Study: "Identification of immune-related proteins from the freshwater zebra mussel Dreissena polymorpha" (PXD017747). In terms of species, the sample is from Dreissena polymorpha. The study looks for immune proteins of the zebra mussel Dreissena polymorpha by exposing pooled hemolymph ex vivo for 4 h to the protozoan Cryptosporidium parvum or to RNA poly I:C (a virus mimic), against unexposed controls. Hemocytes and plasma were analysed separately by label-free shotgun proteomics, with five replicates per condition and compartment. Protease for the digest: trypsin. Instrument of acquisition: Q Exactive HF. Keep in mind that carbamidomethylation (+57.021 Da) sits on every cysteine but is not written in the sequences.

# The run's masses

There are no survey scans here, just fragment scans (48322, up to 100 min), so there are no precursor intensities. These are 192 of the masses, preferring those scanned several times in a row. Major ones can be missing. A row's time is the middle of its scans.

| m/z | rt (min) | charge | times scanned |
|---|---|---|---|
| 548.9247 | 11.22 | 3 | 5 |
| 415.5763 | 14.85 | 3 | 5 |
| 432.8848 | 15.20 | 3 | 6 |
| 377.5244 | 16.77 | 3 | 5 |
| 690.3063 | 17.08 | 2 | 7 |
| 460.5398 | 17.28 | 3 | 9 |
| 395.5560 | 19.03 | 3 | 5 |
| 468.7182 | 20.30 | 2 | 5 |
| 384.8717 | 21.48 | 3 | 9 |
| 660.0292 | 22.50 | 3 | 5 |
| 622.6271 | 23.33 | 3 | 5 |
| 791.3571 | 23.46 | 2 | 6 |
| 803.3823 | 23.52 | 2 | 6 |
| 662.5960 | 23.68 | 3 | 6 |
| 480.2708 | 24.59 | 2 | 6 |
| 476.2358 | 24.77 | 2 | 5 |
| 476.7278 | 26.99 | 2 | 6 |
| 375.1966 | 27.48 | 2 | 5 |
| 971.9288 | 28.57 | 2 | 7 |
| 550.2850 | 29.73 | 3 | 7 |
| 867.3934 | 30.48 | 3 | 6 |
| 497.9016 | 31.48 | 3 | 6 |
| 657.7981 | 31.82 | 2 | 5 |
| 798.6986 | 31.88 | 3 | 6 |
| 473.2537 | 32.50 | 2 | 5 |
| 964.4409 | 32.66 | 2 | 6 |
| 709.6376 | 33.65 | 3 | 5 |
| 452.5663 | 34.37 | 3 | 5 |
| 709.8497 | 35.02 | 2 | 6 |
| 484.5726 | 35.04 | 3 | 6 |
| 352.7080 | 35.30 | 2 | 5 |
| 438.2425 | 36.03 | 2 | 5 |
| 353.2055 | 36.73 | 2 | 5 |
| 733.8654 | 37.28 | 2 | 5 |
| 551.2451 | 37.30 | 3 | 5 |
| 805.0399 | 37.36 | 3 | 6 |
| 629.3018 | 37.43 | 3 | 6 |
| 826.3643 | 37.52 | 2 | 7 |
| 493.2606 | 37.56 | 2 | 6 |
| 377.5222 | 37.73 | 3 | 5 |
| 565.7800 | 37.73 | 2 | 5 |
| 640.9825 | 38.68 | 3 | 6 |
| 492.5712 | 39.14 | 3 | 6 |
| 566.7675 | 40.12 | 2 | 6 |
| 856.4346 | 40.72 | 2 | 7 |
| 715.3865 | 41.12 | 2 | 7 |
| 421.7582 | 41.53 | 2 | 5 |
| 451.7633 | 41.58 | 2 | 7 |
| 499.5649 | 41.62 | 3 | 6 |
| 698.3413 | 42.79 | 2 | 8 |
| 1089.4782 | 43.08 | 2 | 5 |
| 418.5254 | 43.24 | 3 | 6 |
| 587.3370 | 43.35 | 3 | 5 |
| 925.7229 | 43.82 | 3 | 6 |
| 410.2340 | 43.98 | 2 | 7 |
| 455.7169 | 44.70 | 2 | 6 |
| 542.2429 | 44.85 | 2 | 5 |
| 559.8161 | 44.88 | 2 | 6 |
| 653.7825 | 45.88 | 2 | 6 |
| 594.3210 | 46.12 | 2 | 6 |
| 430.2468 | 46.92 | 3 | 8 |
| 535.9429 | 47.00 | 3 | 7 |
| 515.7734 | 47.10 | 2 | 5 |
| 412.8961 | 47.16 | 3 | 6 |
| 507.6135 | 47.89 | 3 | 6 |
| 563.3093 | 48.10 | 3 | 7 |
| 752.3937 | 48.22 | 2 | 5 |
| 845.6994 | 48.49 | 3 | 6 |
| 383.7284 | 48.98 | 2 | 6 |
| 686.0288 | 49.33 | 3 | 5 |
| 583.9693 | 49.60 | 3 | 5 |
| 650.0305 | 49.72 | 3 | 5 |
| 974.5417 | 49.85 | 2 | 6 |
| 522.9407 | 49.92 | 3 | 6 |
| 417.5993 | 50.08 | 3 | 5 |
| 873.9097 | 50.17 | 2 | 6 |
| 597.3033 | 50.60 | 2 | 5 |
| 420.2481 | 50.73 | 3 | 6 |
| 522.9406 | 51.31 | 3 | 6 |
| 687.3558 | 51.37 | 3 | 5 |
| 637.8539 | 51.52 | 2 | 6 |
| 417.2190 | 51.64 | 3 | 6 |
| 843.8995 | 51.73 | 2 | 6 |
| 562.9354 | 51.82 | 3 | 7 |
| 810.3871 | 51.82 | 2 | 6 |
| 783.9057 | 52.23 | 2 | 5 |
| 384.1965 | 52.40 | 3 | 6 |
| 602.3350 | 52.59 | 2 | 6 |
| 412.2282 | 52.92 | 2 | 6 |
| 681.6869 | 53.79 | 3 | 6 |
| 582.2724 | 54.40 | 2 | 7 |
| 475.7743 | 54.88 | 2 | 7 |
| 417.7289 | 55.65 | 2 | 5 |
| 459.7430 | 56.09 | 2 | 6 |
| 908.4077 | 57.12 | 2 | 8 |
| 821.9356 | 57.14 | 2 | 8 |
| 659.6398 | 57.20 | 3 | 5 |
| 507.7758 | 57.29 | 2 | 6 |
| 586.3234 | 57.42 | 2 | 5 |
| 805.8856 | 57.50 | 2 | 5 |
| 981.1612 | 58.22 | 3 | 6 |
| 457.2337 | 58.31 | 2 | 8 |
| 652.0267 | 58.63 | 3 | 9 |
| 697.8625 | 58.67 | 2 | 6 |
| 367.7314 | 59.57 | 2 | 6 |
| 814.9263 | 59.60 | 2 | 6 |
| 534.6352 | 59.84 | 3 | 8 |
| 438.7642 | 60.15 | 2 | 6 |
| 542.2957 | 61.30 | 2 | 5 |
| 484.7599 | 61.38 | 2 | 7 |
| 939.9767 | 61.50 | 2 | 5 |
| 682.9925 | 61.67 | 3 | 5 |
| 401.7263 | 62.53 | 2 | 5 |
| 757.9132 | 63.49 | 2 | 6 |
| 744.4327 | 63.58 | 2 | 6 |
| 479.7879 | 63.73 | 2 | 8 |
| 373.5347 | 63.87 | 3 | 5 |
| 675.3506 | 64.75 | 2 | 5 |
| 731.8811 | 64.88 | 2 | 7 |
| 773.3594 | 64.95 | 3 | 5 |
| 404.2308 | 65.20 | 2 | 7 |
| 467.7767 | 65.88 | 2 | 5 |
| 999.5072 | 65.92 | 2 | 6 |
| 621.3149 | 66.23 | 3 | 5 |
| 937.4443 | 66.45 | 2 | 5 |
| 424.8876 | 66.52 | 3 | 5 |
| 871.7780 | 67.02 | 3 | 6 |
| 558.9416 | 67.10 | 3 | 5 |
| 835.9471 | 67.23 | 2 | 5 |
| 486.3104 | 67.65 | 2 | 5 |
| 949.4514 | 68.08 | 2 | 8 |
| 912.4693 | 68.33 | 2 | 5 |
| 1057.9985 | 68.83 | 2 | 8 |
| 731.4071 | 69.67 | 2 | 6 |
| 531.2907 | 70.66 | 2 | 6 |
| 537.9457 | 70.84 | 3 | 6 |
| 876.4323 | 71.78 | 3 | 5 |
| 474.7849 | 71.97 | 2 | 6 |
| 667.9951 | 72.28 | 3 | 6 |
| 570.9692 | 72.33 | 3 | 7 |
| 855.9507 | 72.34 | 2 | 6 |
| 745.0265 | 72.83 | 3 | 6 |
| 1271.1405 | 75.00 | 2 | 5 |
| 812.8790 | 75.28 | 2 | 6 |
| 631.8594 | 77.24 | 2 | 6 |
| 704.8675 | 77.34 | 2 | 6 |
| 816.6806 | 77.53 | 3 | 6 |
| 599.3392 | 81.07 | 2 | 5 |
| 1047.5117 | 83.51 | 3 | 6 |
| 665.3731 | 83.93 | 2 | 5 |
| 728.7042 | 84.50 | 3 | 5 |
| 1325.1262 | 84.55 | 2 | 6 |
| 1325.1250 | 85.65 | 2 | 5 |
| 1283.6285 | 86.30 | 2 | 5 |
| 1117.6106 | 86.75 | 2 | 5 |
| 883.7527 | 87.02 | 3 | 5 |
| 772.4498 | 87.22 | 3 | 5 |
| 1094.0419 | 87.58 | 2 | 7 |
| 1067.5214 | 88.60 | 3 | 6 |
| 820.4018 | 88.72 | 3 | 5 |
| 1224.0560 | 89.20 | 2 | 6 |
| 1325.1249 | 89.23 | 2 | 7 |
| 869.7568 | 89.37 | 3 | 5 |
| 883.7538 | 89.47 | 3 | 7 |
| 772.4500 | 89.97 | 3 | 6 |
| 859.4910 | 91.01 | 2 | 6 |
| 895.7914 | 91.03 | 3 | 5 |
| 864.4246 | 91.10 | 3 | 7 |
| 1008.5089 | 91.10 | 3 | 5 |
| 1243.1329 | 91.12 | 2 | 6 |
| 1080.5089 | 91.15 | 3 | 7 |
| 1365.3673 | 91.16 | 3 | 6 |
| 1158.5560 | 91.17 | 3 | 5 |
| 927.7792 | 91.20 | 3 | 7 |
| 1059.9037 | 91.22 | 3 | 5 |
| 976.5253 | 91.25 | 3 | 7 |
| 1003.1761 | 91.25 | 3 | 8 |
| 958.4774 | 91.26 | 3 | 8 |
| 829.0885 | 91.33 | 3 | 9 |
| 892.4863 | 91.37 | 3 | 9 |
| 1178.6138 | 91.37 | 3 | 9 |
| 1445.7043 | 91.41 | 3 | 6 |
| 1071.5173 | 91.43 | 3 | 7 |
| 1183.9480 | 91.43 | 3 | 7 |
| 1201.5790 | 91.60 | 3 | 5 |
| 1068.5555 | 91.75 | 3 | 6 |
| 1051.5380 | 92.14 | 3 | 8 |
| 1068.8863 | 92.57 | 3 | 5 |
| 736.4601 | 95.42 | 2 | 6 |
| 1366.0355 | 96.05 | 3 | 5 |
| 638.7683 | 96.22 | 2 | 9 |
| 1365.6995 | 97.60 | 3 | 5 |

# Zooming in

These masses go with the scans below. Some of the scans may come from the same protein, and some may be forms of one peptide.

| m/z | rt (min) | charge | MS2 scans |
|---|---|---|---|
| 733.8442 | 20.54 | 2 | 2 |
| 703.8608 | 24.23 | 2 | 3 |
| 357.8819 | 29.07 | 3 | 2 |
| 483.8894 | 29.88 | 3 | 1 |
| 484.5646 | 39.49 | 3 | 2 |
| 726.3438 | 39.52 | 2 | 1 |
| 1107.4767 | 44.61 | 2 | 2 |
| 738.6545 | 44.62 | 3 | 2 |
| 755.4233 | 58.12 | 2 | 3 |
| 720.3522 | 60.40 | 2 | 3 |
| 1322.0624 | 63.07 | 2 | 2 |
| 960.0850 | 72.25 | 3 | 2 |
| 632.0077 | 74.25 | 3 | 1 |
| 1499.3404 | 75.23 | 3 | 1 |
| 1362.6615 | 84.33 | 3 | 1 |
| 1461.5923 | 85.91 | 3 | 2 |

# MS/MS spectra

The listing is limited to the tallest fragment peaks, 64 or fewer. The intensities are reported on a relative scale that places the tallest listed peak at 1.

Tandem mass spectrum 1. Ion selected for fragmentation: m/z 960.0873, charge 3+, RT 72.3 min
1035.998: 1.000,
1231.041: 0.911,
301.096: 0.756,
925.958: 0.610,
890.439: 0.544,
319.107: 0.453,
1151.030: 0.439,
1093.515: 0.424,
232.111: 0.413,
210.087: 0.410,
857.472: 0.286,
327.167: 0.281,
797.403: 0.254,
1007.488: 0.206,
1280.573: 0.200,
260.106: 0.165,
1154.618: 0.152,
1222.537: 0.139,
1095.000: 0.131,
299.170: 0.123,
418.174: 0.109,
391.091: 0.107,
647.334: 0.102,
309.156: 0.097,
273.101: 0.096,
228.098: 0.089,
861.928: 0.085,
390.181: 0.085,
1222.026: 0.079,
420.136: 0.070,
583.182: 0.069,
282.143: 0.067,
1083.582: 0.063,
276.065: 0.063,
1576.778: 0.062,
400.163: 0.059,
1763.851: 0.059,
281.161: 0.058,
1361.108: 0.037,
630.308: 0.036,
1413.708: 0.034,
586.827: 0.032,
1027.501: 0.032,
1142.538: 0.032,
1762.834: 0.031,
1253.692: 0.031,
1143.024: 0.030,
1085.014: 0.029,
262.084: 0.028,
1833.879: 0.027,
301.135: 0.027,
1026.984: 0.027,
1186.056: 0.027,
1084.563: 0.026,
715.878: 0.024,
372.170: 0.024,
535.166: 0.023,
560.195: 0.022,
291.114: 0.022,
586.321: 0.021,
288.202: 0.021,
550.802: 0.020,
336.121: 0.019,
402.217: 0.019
Interpretation: GTCVCDDGYAGEYCVASRPLPMMLR (high, 99%)
Assignments:
- 232.111: int(CV-CO)
- 260.106: int(CV)
- 262.084: int(TC)
- 276.065: int(CD)
- 288.202: y2
- 291.114: a3
- 301.096: b3-H2O
- 319.107: b3
- 336.121: int(DGY)
- 390.181: a4
- 391.091: int(CDD)
- 400.163: b4-H2O
- 402.217: y3-NH3
- 418.174: b4
- 420.136: int(CVC)
- 535.166: int(CVCD)
- 550.802: y9^2
- 560.195: b5-H2O
- 586.321: y10^2
- 630.308: y5-NH3
- 647.334: y5
- 715.878: y12^2
- 797.403: y13^2
- 857.472: y7
- 861.928: y14^2
- 890.439: y15^2
- 925.958: y16^2
- 1007.488: y17^2
- 1026.984: y18-H2O^2
- 1035.998: y18^2
- 1083.582: y9-NH3
- 1093.515: y19^2
- 1151.030: y20^2
- 1154.618: y10-NH3
- 1222.026: y21-H2O^2
- 1222.537: y21-NH3^2
- 1231.041: y21^2
- 1253.692: y11-NH3
- 1280.573: y22^2
- 1413.708: y12-NH3
- 1576.778: y13-NH3
- 1762.834: y15-NH3
- 1763.851: y15-NH3+i
- 1833.879: y16-NH3

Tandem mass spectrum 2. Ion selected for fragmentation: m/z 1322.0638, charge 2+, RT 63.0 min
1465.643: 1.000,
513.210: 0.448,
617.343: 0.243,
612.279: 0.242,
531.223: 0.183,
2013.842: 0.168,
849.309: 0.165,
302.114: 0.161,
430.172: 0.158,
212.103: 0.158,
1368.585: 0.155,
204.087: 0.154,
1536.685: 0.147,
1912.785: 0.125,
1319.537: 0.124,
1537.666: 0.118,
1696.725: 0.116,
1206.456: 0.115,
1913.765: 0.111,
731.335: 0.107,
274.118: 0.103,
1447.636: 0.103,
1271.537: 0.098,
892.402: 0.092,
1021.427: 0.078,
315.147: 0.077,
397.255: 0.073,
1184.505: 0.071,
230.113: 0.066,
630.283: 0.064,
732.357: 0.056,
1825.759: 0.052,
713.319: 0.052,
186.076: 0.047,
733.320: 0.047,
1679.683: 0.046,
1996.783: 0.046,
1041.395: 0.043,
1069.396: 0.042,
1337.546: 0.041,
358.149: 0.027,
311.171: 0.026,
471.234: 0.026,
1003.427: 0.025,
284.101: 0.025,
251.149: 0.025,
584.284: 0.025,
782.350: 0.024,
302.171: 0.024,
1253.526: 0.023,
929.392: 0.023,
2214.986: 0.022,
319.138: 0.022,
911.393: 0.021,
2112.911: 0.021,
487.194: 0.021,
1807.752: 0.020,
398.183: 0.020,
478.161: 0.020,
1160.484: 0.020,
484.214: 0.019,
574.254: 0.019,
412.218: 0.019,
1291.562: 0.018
Interpretation: DWQTVTSECAPPSYECDGYHLK (high, 99%)
Assignments:
- 212.103: int(QT-H2O)
- 230.113: int(QT)
- 251.149: int(HL)
- 274.118: a2
- 284.101: b2-H2O
- 302.114: b2
- 302.171: int(TVT)
- 315.147: int(WQ)
- 358.149: int(GYH)
- 397.255: y3
- 430.172: b3
- 471.234: int(GYHL)
- 478.161: int(TSEC)
- 513.210: b4-H2O
- 531.223: b4
- 574.254: int(PPSYE)
- 612.279: b5-H2O
- 617.343: y5
- 630.283: b5
- 713.319: b6-H2O
- 731.335: b6
- 732.357: y6
- 733.320: y12^2
- 892.402: y7
- 929.392: b8-H2O
- 1003.427: y8-H2O
- 1021.427: y8
- 1160.484: b10-H2O
- 1184.505: y9
- 1253.526: y10-H2O
- 1271.537: y10
- 1368.585: y11
- 1447.636: y12-H2O
- 1465.643: y12
- 1536.685: y13
- 1679.683: y14-NH3
- 1696.725: y14
- 1807.752: y15-H2O
- 1825.759: y15
- 1912.785: y16
- 1996.783: y17-NH3
- 2013.842: y17
- 2112.911: y18

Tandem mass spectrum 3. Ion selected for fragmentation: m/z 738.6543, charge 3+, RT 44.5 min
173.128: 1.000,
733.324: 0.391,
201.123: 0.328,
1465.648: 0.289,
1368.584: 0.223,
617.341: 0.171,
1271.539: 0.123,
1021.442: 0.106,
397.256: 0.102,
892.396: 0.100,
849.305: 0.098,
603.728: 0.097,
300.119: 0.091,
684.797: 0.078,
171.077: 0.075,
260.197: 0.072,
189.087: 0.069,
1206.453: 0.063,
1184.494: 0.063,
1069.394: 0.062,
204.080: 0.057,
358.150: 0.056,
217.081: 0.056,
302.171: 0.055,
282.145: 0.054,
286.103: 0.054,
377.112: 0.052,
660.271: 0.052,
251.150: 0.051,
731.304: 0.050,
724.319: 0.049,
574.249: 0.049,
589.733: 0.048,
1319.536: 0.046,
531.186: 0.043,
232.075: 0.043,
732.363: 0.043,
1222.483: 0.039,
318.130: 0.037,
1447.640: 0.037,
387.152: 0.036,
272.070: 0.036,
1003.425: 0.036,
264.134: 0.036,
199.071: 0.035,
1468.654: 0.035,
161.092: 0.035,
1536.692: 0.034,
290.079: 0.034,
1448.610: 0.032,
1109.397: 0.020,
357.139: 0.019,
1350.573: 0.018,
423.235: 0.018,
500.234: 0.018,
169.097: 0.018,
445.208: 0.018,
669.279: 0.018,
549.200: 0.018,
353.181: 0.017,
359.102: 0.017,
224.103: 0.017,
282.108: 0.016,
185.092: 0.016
Against scan 2, this peptide measures about 429.17 Da lighter. Recurring here: scan 2's y7, y8, y9, y10, y11, y12, y12^2 and y13. Moved by the same mass: scan 2's b6 to 302.171 (b3 here).
Interpretation: TVTSECAPPSYECDGYHLK (high, 99%)
Assignments:
- 161.092: int(TS-CO)
- 169.097: int(AP)
- 171.077: int(TS-H2O)
- 173.128: a2
- 185.092: int(PS)
- 189.087: int(TS)
- 199.071: int(SE-H2O)
- 201.123: b2
- 204.080: int(CA-CO)
- 217.081: int(SE)
- 232.075: int(CA)
- 251.150: int(HL)
- 260.197: y2
- 264.134: int(PPS-H2O)
- 272.070: int(EC-H2O)
- 282.145: int(PPS)
- 290.079: int(EC)
- 300.119: int(TSE-H2O)
- 302.171: b3
- 318.130: int(TSE)
- 353.181: int(APPS)
- 358.150: int(GYH)
- 359.102: int(SEC-H2O)
- 377.112: int(SEC)
- 397.256: y3
- 445.208: int(PPSY)
- 500.234: b5-H2O
- 574.249: int(PPSYE)
- 617.341: y5
- 660.271: b6-H2O
- 684.797: y11^2
- 724.319: y12-H2O^2
- 731.304: b7-H2O
- 732.363: y6
- 733.324: y12^2
- 892.396: y7
- 1003.425: y8-H2O
- 1021.442: y8
- 1184.494: y9
- 1271.539: y10
- 1350.573: y11-H2O
- 1368.584: y11
- 1447.640: y12-H2O
- 1448.610: y12-NH3
- 1465.648: y12
- 1536.692: y13

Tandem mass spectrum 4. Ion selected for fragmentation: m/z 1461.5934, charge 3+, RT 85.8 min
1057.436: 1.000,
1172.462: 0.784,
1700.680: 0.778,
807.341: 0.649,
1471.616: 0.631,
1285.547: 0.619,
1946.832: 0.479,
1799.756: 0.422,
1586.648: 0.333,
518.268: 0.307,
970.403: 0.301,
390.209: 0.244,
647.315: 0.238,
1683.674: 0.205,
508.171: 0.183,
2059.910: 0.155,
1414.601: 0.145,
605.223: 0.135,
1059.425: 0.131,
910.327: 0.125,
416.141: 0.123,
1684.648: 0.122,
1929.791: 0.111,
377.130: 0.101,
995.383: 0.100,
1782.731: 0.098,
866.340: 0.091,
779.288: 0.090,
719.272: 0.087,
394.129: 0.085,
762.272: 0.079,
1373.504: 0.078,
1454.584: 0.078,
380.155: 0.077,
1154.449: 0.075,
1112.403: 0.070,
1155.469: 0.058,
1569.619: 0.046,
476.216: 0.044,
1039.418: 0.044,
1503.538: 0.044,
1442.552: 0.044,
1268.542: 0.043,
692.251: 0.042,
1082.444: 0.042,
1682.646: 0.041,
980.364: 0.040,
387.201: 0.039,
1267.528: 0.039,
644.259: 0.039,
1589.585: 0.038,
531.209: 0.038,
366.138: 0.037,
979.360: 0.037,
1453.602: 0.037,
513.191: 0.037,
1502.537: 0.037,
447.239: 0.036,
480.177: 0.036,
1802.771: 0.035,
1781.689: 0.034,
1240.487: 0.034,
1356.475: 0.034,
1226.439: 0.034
Interpretation: MMMNPSSMSDNFESGTSDTSWLFVNDGELDSYCEQNTR (high, 99%)
Assignments:
- 366.138: a3
- 377.130: int(MMN)
- 387.201: int(SWL)
- 390.209: y3
- 394.129: b3
- 416.141: int(NDGE)
- 447.239: int(WLF)
- 476.216: int(FVND)
- 480.177: a4
- 508.171: b4
- 518.268: y4
- 605.223: b5
- 647.315: y5
- 692.251: b6
- 762.272: b7-NH3
- 779.288: b7
- 807.341: y6
- 910.327: b8
- 970.403: y7
- 979.360: b9-H2O
- 980.364: b9-H2O+i
- 1039.418: y8-H2O
- 1057.436: y8
- 1112.403: b10
- 1154.449: y9-H2O
- 1172.462: y9
- 1226.439: b11
- 1267.528: y10-H2O
- 1268.542: y10-NH3
- 1285.547: y10
- 1356.475: b12-NH3
- 1373.504: b12
- 1414.601: y11
- 1453.602: y12-H2O
- 1454.584: y12-NH3
- 1471.616: y12
- 1502.537: b13
- 1503.538: b13+i
- 1569.619: y13-NH3
- 1586.648: y13
- 1589.585: b14
- 1682.646: y14-H2O
- 1683.674: y14-NH3
- 1700.680: y14
- 1782.731: y15-NH3
- 1799.756: y15
- 1802.771: y31^2
- 1929.791: y16-NH3
- 1946.832: y16
- 2059.910: y17

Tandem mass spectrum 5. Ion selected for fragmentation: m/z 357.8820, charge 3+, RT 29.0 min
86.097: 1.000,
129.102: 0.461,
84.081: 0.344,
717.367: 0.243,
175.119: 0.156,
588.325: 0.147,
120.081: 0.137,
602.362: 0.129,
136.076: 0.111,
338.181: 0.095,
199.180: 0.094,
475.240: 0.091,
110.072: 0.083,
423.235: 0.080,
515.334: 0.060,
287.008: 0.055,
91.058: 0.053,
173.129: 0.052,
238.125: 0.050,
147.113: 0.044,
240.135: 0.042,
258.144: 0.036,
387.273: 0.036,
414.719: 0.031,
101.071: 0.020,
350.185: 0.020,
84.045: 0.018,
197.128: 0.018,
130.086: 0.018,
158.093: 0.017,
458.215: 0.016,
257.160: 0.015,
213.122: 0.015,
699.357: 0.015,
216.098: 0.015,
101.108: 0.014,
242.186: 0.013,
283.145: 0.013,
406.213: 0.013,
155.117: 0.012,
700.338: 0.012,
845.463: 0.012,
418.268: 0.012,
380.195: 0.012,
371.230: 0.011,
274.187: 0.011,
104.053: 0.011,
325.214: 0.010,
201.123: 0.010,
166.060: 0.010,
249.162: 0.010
Interpretation: LLKELHYR (high, 99%)
Assignments:
- 84.045: imm E-H2O
- 84.081: imm K-NH3
- 86.097: imm L/I
- 101.108: imm K
- 110.072: imm H
- 136.076: imm Y
- 158.093: y1-NH3
- 175.119: y1
- 199.180: a2
- 238.125: y3^2
- 240.135: int(KE-H2O)
- 242.186: int(LK)
- 258.144: int(KE)
- 338.181: y2
- 350.185: y5-H2O^2
- 371.230: int(LKE)
- 380.195: int(ELH)
- 414.719: y6-NH3^2
- 423.235: y6^2
- 458.215: y3-NH3
- 475.240: y3
- 588.325: y4
- 699.357: y5-H2O
- 700.338: y5-NH3
- 717.367: y5
- 845.463: y6

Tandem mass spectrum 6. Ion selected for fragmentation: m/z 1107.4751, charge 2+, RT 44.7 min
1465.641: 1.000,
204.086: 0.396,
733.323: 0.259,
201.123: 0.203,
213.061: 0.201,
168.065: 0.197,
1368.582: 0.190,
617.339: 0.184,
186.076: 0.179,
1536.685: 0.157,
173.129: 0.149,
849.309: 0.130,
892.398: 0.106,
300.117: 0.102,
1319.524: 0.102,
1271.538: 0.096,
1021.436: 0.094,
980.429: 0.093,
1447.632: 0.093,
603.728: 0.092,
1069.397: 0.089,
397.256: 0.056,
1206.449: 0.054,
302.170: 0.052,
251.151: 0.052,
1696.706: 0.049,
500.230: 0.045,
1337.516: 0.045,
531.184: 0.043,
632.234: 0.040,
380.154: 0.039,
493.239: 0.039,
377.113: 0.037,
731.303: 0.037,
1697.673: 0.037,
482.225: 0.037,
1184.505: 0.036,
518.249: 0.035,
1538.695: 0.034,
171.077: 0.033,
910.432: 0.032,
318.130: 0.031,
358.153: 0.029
Same neutral mass as scan 3, at another charge and at about the same time. Recurring here: scan 3's y7, y8, y9, y10, y11, y12, y12^2 and y13.
Interpretation: TVTSECAPPSYECDGYHLK (high, 99%)
Assignments:
- 173.129: a2
- 201.123: b2
- 251.151: int(HL)
- 300.117: int(TSE-H2O)
- 302.170: b3
- 318.130: int(TSE)
- 358.153: int(GYH)
- 377.113: int(SEC)
- 397.256: y3
- 500.230: b5-H2O
- 518.249: b5
- 617.339: y5
- 731.303: b7-H2O
- 733.323: y12^2
- 892.398: y7
- 1021.436: y8
- 1184.505: y9
- 1271.538: y10
- 1368.582: y11
- 1447.632: y12-H2O
- 1465.641: y12
- 1536.685: y13
- 1696.706: y14

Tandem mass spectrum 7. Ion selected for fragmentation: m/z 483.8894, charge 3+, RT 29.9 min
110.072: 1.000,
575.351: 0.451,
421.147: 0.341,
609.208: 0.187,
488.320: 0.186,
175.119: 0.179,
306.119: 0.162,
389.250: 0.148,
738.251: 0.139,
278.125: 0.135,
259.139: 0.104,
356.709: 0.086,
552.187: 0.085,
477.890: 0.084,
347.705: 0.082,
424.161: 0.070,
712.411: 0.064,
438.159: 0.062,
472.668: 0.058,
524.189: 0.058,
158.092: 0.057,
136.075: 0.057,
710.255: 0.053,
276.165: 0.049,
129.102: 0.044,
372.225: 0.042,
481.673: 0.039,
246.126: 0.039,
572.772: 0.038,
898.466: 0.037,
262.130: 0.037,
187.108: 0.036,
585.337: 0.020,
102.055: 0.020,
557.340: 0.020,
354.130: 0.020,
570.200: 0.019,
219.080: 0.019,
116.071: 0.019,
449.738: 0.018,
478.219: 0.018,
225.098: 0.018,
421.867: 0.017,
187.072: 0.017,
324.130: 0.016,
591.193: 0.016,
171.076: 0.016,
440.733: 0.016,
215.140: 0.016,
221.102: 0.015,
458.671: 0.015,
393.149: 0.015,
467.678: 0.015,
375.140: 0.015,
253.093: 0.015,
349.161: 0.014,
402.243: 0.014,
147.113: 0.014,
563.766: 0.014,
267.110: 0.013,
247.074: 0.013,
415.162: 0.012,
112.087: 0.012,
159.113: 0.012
Interpretation: [Gln->pyro-Glu]-QGHDMGEHSVITR (high, 99%)
Assignments:
- 102.055: imm E
- 110.072: imm H
- 112.087: imm R-NH3
- 158.092: y1-NH3
- 159.113: int(SV-CO)
- 175.119: y1
- 187.072: int(GE)
- 187.108: int(SV)
- 215.140: int(IT)
- 219.080: int(DM-CO)
- 225.098: int(HS)
- 247.074: int(DM)
- 253.093: int(HD)
- 259.139: y2-NH3
- 267.110: int(EH)
- 276.165: y2
- 278.125: a3
- 306.119: b3
- 324.130: int(GEH)
- 347.705: y6-H2O^2
- 356.709: y6^2
- 372.225: y3-NH3
- 389.250: y3
- 393.149: a4
- 421.147: b4
- 438.159: b8^2
- 440.733: y8-H2O^2
- 449.738: y8^2
- 472.668: b9-H2O^2
- 477.890: prec-H2O^3
- 478.219: prec-NH3^3
- 481.673: b9^2
- 488.320: y4
- 524.189: a5
- 552.187: b5
- 557.340: y5-H2O
- 563.766: y10-H2O^2
- 572.772: y10^2
- 575.351: y5
- 591.193: b6-H2O
- 609.208: b6
- 710.255: a7
- 712.411: y6
- 738.251: b7
- 898.466: y8

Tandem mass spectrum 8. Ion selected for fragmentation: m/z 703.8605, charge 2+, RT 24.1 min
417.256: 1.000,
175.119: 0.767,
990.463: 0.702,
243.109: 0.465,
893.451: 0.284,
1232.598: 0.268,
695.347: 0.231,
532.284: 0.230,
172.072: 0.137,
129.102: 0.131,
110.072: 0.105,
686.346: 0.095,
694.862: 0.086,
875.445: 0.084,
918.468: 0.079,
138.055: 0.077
Interpretation: GNALEFSRN[Deamidated]GGKR (fairly high, 90%)
Assignments:
- 172.072: b2
- 175.119: y1
- 243.109: b3
- 417.256: y4
- 532.284: y5
- 695.347: prec-NH3^2
- 990.463: b9
- 1232.598: b12

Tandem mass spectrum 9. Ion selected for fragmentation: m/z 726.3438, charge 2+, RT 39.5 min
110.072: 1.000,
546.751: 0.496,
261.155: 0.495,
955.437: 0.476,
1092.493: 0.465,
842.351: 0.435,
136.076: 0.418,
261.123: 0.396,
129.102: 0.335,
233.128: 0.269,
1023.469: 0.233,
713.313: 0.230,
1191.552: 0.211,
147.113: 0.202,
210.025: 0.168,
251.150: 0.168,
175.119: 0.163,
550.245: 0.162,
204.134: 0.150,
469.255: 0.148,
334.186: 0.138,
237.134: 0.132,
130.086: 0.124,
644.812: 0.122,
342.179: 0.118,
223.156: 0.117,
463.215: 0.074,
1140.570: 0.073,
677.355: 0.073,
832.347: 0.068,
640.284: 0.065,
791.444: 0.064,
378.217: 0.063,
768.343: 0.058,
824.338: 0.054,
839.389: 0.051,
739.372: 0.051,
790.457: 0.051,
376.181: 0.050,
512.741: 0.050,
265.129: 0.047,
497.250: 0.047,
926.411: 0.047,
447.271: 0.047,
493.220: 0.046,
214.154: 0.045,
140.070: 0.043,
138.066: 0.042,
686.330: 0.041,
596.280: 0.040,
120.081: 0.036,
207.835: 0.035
Interpretation: YPVHLEYSSDGGK (high, 99%)
Assignments:
- 110.072: imm H
- 129.102: y1-H2O
- 130.086: y1-NH3
- 136.076: imm Y
- 147.113: y1
- 204.134: y2
- 223.156: int(HL-CO)
- 233.128: a2
- 237.134: int(VH)
- 251.150: int(HL)
- 261.123: b2
- 261.155: y3
- 334.186: int(PVH)
- 342.179: b3-H2O
- 376.181: y4
- 447.271: int(PVHL)
- 463.215: y5
- 469.255: a4
- 497.250: b4
- 546.751: y10^2
- 550.245: y6
- 644.812: y12^2
- 713.313: y7
- 739.372: b6
- 824.338: y8-H2O
- 842.351: y8
- 955.437: y9
- 1092.493: y10

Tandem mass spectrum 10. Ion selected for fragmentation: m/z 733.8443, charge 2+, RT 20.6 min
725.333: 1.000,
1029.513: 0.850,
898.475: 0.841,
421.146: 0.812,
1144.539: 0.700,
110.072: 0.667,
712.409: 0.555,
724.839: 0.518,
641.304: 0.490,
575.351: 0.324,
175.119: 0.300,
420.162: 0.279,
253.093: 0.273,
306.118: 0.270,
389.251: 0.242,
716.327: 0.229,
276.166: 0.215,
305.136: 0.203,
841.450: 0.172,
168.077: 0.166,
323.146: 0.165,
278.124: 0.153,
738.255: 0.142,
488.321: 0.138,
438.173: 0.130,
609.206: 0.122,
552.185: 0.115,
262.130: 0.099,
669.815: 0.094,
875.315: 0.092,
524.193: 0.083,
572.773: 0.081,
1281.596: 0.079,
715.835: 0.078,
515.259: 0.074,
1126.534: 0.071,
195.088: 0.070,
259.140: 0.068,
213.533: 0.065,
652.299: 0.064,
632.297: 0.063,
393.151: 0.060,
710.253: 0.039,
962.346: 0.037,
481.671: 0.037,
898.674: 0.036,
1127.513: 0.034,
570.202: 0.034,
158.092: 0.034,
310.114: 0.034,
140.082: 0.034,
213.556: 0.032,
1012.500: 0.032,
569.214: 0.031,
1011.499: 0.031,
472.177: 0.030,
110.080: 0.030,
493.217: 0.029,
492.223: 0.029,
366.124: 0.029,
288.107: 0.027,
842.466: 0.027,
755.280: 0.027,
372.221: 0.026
Against scan 7, the neutral mass is about 17.03 Da heavier. Recurring here: that scan's y1, y2, y3, y4, y5, y6, y8 and y10^2. Moved by the same mass: scan 7's b3 to 323.146, b4 to 438.173, b5 to 569.214, b7 to 755.280.
Interpretation: QGHDMGEHSVITR (high, 99%)
Assignments:
- 110.072: imm H
- 158.092: a2
- 168.077: b2-H2O
- 175.119: y1
- 195.088: int(GH)
- 253.093: int(HD)
- 259.140: y2-NH3
- 276.166: y2
- 305.136: b3-H2O
- 306.118: b3-NH3
- 310.114: int(GHD)
- 323.146: b3
- 372.221: y3-NH3
- 389.251: y3
- 420.162: b4-H2O
- 421.146: b4-NH3
- 438.173: b4
- 481.671: b9-NH3^2
- 488.321: y4
- 515.259: y9^2
- 552.185: b5-NH3
- 569.214: b5
- 572.773: y10^2
- 575.351: y5
- 609.206: b6-NH3
- 632.297: y11-H2O^2
- 641.304: y11^2
- 669.815: y12^2
- 712.409: y6
- 724.839: prec-H2O^2
- 725.333: prec-NH3^2
- 738.255: b7-NH3
- 755.280: b7
- 841.450: y7
- 875.315: b8-NH3
- 898.475: y8
- 962.346: b9-NH3
- 1011.499: y9-H2O
- 1012.500: y9-H2O+i
- 1029.513: y9
- 1126.534: y10-H2O
- 1127.513: y10-NH3
- 1144.539: y10
- 1281.596: y11

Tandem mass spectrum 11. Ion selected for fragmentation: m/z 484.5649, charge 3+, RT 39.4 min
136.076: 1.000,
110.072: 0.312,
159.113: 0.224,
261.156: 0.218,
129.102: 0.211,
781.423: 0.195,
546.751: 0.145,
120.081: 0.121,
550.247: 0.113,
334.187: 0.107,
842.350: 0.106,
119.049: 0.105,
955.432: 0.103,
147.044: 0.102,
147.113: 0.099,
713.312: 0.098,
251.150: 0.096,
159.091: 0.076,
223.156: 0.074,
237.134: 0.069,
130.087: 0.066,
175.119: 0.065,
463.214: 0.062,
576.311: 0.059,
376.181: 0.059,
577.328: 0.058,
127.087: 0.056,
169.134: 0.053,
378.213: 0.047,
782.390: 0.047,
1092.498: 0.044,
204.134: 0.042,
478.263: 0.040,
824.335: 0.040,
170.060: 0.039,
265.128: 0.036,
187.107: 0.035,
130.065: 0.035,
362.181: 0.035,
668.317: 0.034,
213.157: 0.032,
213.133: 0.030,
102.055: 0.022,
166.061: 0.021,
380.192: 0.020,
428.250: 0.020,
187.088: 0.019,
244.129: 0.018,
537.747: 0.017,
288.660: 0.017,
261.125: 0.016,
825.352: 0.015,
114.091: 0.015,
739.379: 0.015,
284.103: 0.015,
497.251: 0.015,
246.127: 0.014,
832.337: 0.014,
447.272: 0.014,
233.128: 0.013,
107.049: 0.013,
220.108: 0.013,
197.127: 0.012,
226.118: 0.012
The same neutral mass as scan 9, at another charge and at about the same time. The peaks in common include scan 9's y4, y5, y6, y7, y8, y9, y10 and y10^2.
Interpretation: YPVHLEYSSDGGK (high, 99%)
Assignments:
- 102.055: imm E
- 110.072: imm H
- 129.102: y1-H2O
- 130.087: y1-NH3
- 136.076: imm Y
- 147.113: y1
- 169.134: int(PV-CO)
- 187.107: y2-NH3
- 197.127: int(PV)
- 204.134: y2
- 223.156: int(HL-CO)
- 233.128: a2
- 237.134: int(VH)
- 244.129: y3-NH3
- 251.150: int(HL)
- 261.125: b2
- 261.156: y3
- 334.187: int(PVH)
- 362.181: int(HLE-H2O)
- 376.181: y4
- 380.192: int(HLE)
- 447.272: int(PVHL)
- 463.214: y5
- 497.251: b4
- 537.747: y10-H2O^2
- 546.751: y10^2
- 550.247: y6
- 576.311: int(PVHLE)
- 713.312: y7
- 739.379: b6
- 824.335: y8-H2O
- 842.350: y8
- 955.432: y9
- 1092.498: y10

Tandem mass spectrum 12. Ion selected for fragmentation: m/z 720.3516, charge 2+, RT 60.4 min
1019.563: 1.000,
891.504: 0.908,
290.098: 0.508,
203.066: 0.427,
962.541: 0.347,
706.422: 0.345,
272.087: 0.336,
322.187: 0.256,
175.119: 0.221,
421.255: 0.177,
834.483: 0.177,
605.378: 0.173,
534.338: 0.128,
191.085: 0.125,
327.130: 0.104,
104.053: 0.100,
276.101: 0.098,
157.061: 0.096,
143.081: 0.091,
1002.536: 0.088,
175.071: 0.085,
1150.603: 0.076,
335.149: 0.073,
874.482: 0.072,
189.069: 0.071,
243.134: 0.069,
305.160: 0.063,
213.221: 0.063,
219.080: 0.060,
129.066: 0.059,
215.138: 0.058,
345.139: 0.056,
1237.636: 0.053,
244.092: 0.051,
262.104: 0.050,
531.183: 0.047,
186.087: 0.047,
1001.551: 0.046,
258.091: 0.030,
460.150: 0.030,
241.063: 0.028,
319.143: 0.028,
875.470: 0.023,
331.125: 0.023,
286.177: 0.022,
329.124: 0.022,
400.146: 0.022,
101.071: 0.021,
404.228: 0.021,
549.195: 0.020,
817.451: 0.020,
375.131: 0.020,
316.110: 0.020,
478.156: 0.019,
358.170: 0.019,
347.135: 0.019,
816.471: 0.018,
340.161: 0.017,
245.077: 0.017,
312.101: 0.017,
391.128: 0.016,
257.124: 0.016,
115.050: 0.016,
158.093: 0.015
Interpretation: SDSMGAGQTALVFR (high, 99%)
Assignments:
- 101.071: imm Q
- 104.053: imm M
- 129.066: int(GA)
- 158.093: y1-NH3
- 175.071: a2
- 175.119: y1
- 186.087: int(GQ)
- 189.069: int(MG)
- 191.085: int(SM-CO)
- 203.066: b2
- 219.080: int(SM)
- 257.124: int(AGQ)
- 258.091: int(SMG-H2O)
- 262.104: a3
- 272.087: b3-H2O
- 276.101: int(SMG)
- 286.177: int(TAL)
- 290.098: b3
- 305.160: y2-NH3
- 322.187: y2
- 347.135: int(SMGA)
- 358.170: int(AGQT)
- 391.128: int(DSMG)
- 404.228: y3-NH3
- 421.255: y3
- 460.150: b5-H2O
- 478.156: b5
- 531.183: b6-H2O
- 534.338: y4
- 549.195: b6
- 605.378: y5
- 706.422: y6
- 816.471: y7-H2O
- 817.451: y7-NH3
- 834.483: y7
- 874.482: y8-NH3
- 891.504: y8
- 962.541: y9
- 1001.551: y10-H2O
- 1002.536: y10-NH3
- 1019.563: y10
- 1150.603: y11
- 1237.636: y12

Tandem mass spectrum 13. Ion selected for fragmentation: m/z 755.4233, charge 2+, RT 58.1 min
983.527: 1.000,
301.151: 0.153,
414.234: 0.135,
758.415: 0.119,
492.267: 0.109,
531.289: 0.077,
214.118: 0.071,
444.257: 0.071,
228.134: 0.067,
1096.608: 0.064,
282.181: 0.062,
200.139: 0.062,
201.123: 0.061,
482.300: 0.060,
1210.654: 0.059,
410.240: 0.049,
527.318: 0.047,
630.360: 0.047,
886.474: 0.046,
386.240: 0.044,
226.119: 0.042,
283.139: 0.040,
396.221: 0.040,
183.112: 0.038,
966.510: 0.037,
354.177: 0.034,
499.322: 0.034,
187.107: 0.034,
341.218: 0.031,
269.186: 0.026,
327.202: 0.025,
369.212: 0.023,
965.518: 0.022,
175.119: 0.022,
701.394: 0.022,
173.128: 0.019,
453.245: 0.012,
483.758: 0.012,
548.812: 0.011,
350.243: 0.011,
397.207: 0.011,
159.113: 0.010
Interpretation: ISVNLPQGAVSPATR (high, 99%)
Assignments:
- 159.113: int(SV-CO)
- 173.128: a2
- 175.119: y1
- 183.112: b2-H2O
- 187.107: int(SV)
- 200.139: int(NL-CO)
- 201.123: b2
- 214.118: int(VN)
- 226.119: int(PQ)
- 228.134: int(NL)
- 282.181: b3-H2O
- 283.139: int(PQG)
- 301.151: int(SVN)
- 327.202: int(VNL)
- 354.177: int(PQGA)
- 386.240: a4
- 396.221: b4-H2O
- 397.207: b4-NH3
- 414.234: b4
- 444.257: y4
- 453.245: int(NLPQ)
- 483.758: y10-NH3^2
- 492.267: y10^2
- 499.322: a5
- 527.318: b5
- 531.289: y5
- 548.812: y11^2
- 630.360: y6
- 701.394: y7
- 758.415: y8
- 886.474: y9
- 965.518: y10-H2O
- 983.527: y10
- 1096.608: y11
- 1210.654: y12

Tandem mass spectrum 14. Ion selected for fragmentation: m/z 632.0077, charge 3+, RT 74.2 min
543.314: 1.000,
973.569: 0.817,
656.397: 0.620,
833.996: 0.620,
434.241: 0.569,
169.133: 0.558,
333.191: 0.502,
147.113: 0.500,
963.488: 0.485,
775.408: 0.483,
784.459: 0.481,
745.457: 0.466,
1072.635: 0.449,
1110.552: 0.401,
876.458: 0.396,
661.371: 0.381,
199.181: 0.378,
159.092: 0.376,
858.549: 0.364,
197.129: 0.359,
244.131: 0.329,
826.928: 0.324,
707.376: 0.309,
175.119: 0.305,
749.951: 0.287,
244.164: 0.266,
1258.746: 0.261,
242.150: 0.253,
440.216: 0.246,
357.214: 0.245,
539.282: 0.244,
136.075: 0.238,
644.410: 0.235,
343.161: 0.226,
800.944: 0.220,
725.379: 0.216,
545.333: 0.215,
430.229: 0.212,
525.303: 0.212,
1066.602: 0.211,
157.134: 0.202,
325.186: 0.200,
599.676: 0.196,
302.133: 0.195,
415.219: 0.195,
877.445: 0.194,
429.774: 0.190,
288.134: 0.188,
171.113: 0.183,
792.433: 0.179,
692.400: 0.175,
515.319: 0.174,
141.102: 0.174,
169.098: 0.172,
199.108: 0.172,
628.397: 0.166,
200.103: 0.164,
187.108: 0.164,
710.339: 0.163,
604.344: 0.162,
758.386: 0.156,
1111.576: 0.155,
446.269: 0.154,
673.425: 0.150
Interpretation: KDSVLLQFSTNGGITWK (high, 99%)
Assignments:
- 147.113: y1
- 159.092: imm W
- 244.131: b2
- 302.133: int(DSV)
- 333.191: y2
- 415.219: int(DSVL)
- 430.229: b4
- 434.241: y3
- 515.319: a5
- 525.303: b5-H2O
- 543.314: b5
- 604.344: y5
- 656.397: b6
- 661.371: y6
- 758.386: y7-NH3
- 775.408: y7
- 784.459: b7
- 876.458: y8
- 963.488: y9
- 1110.552: y10
Probable second peptide in the scan: VPVQDVSVVDLTVRLEK/3 at m/z 632.70, with b2 197.129, b5 539.282, y5 644.410, b7 725.379, y6 745.457, y8 973.569, y9 1072.635

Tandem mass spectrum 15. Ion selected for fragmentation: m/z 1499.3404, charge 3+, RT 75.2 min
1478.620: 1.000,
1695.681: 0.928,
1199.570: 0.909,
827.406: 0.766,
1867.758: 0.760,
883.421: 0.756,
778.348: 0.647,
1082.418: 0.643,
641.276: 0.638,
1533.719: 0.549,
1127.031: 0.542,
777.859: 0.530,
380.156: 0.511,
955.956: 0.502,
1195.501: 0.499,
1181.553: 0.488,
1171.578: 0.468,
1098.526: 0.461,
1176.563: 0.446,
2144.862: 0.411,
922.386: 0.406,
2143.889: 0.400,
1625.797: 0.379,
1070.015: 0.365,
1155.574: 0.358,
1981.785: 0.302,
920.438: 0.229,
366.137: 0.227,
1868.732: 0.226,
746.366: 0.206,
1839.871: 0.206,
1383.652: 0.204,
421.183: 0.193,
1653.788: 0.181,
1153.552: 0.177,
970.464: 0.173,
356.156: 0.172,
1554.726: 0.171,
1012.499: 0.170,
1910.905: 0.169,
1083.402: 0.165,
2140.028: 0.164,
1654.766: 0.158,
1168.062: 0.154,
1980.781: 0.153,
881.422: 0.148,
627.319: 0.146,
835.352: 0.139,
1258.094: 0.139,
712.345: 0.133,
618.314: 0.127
Interpretation: FRWQQHSQTPSGNVWALDNVYLGDGCPWLCSGHGYCNK with an M+1 precursor (high, 99%)
Assignments:
- 356.156: int(PSGN)
- 421.183: y3
- 618.314: b4
- 641.276: y5
- 746.366: b5
- 777.859: b13^2
- 827.406: b14^2
- 835.352: y7
- 883.421: b6
- 920.438: b15^2
- 922.386: y8
- 955.956: b16^2
- 970.464: b7
- 1012.499: b17^2
- 1070.015: b18^2
- 1082.418: y9
- 1098.526: b8
- 1127.031: b19^2
- 1168.062: b20-NH3^2
- 1171.578: a9
- 1176.563: b20^2
- 1181.553: b9-H2O
- 1195.501: y10
- 1199.570: b9
- 1258.094: b21^2
- 1383.652: b11
- 1478.620: y12
- 1554.726: b13
- 1625.797: a14
- 1653.788: b14
- 1695.681: y14
- 1839.871: b15
- 1867.758: y16
- 1910.905: b16
- 2143.889: y18

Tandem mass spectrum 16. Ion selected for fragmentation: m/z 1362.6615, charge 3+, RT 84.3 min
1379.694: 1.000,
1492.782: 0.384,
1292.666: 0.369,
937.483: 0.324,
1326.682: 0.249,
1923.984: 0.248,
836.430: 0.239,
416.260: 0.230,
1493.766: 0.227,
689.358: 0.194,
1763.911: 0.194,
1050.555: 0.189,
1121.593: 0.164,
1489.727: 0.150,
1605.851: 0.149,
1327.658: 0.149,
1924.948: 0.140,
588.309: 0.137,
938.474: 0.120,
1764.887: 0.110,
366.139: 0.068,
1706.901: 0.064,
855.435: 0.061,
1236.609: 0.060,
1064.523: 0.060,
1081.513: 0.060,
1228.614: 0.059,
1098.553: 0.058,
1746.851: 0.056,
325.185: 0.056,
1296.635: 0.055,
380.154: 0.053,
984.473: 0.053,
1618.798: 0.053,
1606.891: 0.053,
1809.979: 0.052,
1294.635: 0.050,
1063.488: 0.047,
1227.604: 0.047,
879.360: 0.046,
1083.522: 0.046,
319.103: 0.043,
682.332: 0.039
Interpretation: DKPKTDNWLEVYGAETSN[Deamidated]ICGTLISGNALTFTGDQLR (low, 50%); or DKPKTDNWLEVYGAETSNICGTLISGNALTFTGDQLR with an M+1 precursor (very low, 35%)
Assignments for the leading candidate:
- 416.260: y3
- 588.309: y5
- 689.358: y6
- 836.430: y7
- 937.483: y8
- 1050.555: y9
- 1081.513: b9-NH3
- 1098.553: b9
- 1121.593: y10
- 1227.604: b10
- 1228.614: b10+i
- 1292.666: y12
- 1326.682: b11
- 1379.694: y13
- 1489.727: b12
- 1492.782: y14
- 1605.851: y15
- 1706.901: y16
- 1746.851: b15
- 1763.911: y17
- 1923.984: y18

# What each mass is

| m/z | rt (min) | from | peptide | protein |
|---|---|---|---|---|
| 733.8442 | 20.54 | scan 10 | QGHDMGEHSVITR | Reelin (A0A9D4FR46) |
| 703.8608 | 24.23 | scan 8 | GNALEFSRN[Deamidated]GGKR | Reelin (A0A9D4FR46) |
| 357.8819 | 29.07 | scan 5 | LLKELHYR | Reelin (A0A9D4FR46) |
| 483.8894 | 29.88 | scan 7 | [Gln->pyro-Glu]-QGHDMGEHSVITR | Reelin (A0A9D4FR46) |
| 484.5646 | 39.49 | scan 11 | YPVHLEYSSDGGK | Reelin (A0A9D4FR46) |
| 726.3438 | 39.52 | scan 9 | YPVHLEYSSDGGK | Reelin (A0A9D4FR46) |
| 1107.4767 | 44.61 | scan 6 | TVTSECAPPSYECDGYHLK | Reelin (A0A9D4FR46) |
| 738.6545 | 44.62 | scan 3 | TVTSECAPPSYECDGYHLK | Reelin (A0A9D4FR46) |
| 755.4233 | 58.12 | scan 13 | ISVNLPQGAVSPATR | Reelin (A0A9D4FR46) |
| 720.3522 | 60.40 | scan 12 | SDSMGAGQTALVFR | Reelin (A0A9D4FR46) |
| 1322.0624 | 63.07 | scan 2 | DWQTVTSECAPPSYECDGYHLK | Reelin (A0A9D4FR46) |
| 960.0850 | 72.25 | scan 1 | GTCVCDDGYAGEYCVASRPLPMMLR | Reelin (A0A9D4FR46) |
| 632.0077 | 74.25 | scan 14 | KDSVLLQFSTNGGITWK | Reelin (A0A9D4FR46) |
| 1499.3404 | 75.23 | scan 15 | FRWQQHSQTPSGNVWALDNVYLGDGCPWLCSGHGYCNK with an M+1 precursor | Reelin (A0A9D4FR46) |
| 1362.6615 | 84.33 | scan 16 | DKPKTDNWLEVYGAETSN[Deamidated]ICGTLISGNALTFTGDQLR (uncertain) | Reelin (A0A9D4FR46) |
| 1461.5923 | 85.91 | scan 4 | MMMNPSSMSDNFESGTSDTSWLFVNDGELDSYCEQNTR | Reelin (A0A9D4FR46) |

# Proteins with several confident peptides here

- Scans 1, 2, 3, 4, 5, 6, 7, 8, 9, 10, 11, 12, 13, 14, 15 and 16: 13 peptides of Reelin (DPMN_131701, A0A9D4FR46). These scans cover residues 436-448, 492-513, 527-604, 610-646, 679-703, 751-815 and 841-853 of its 2271 residues.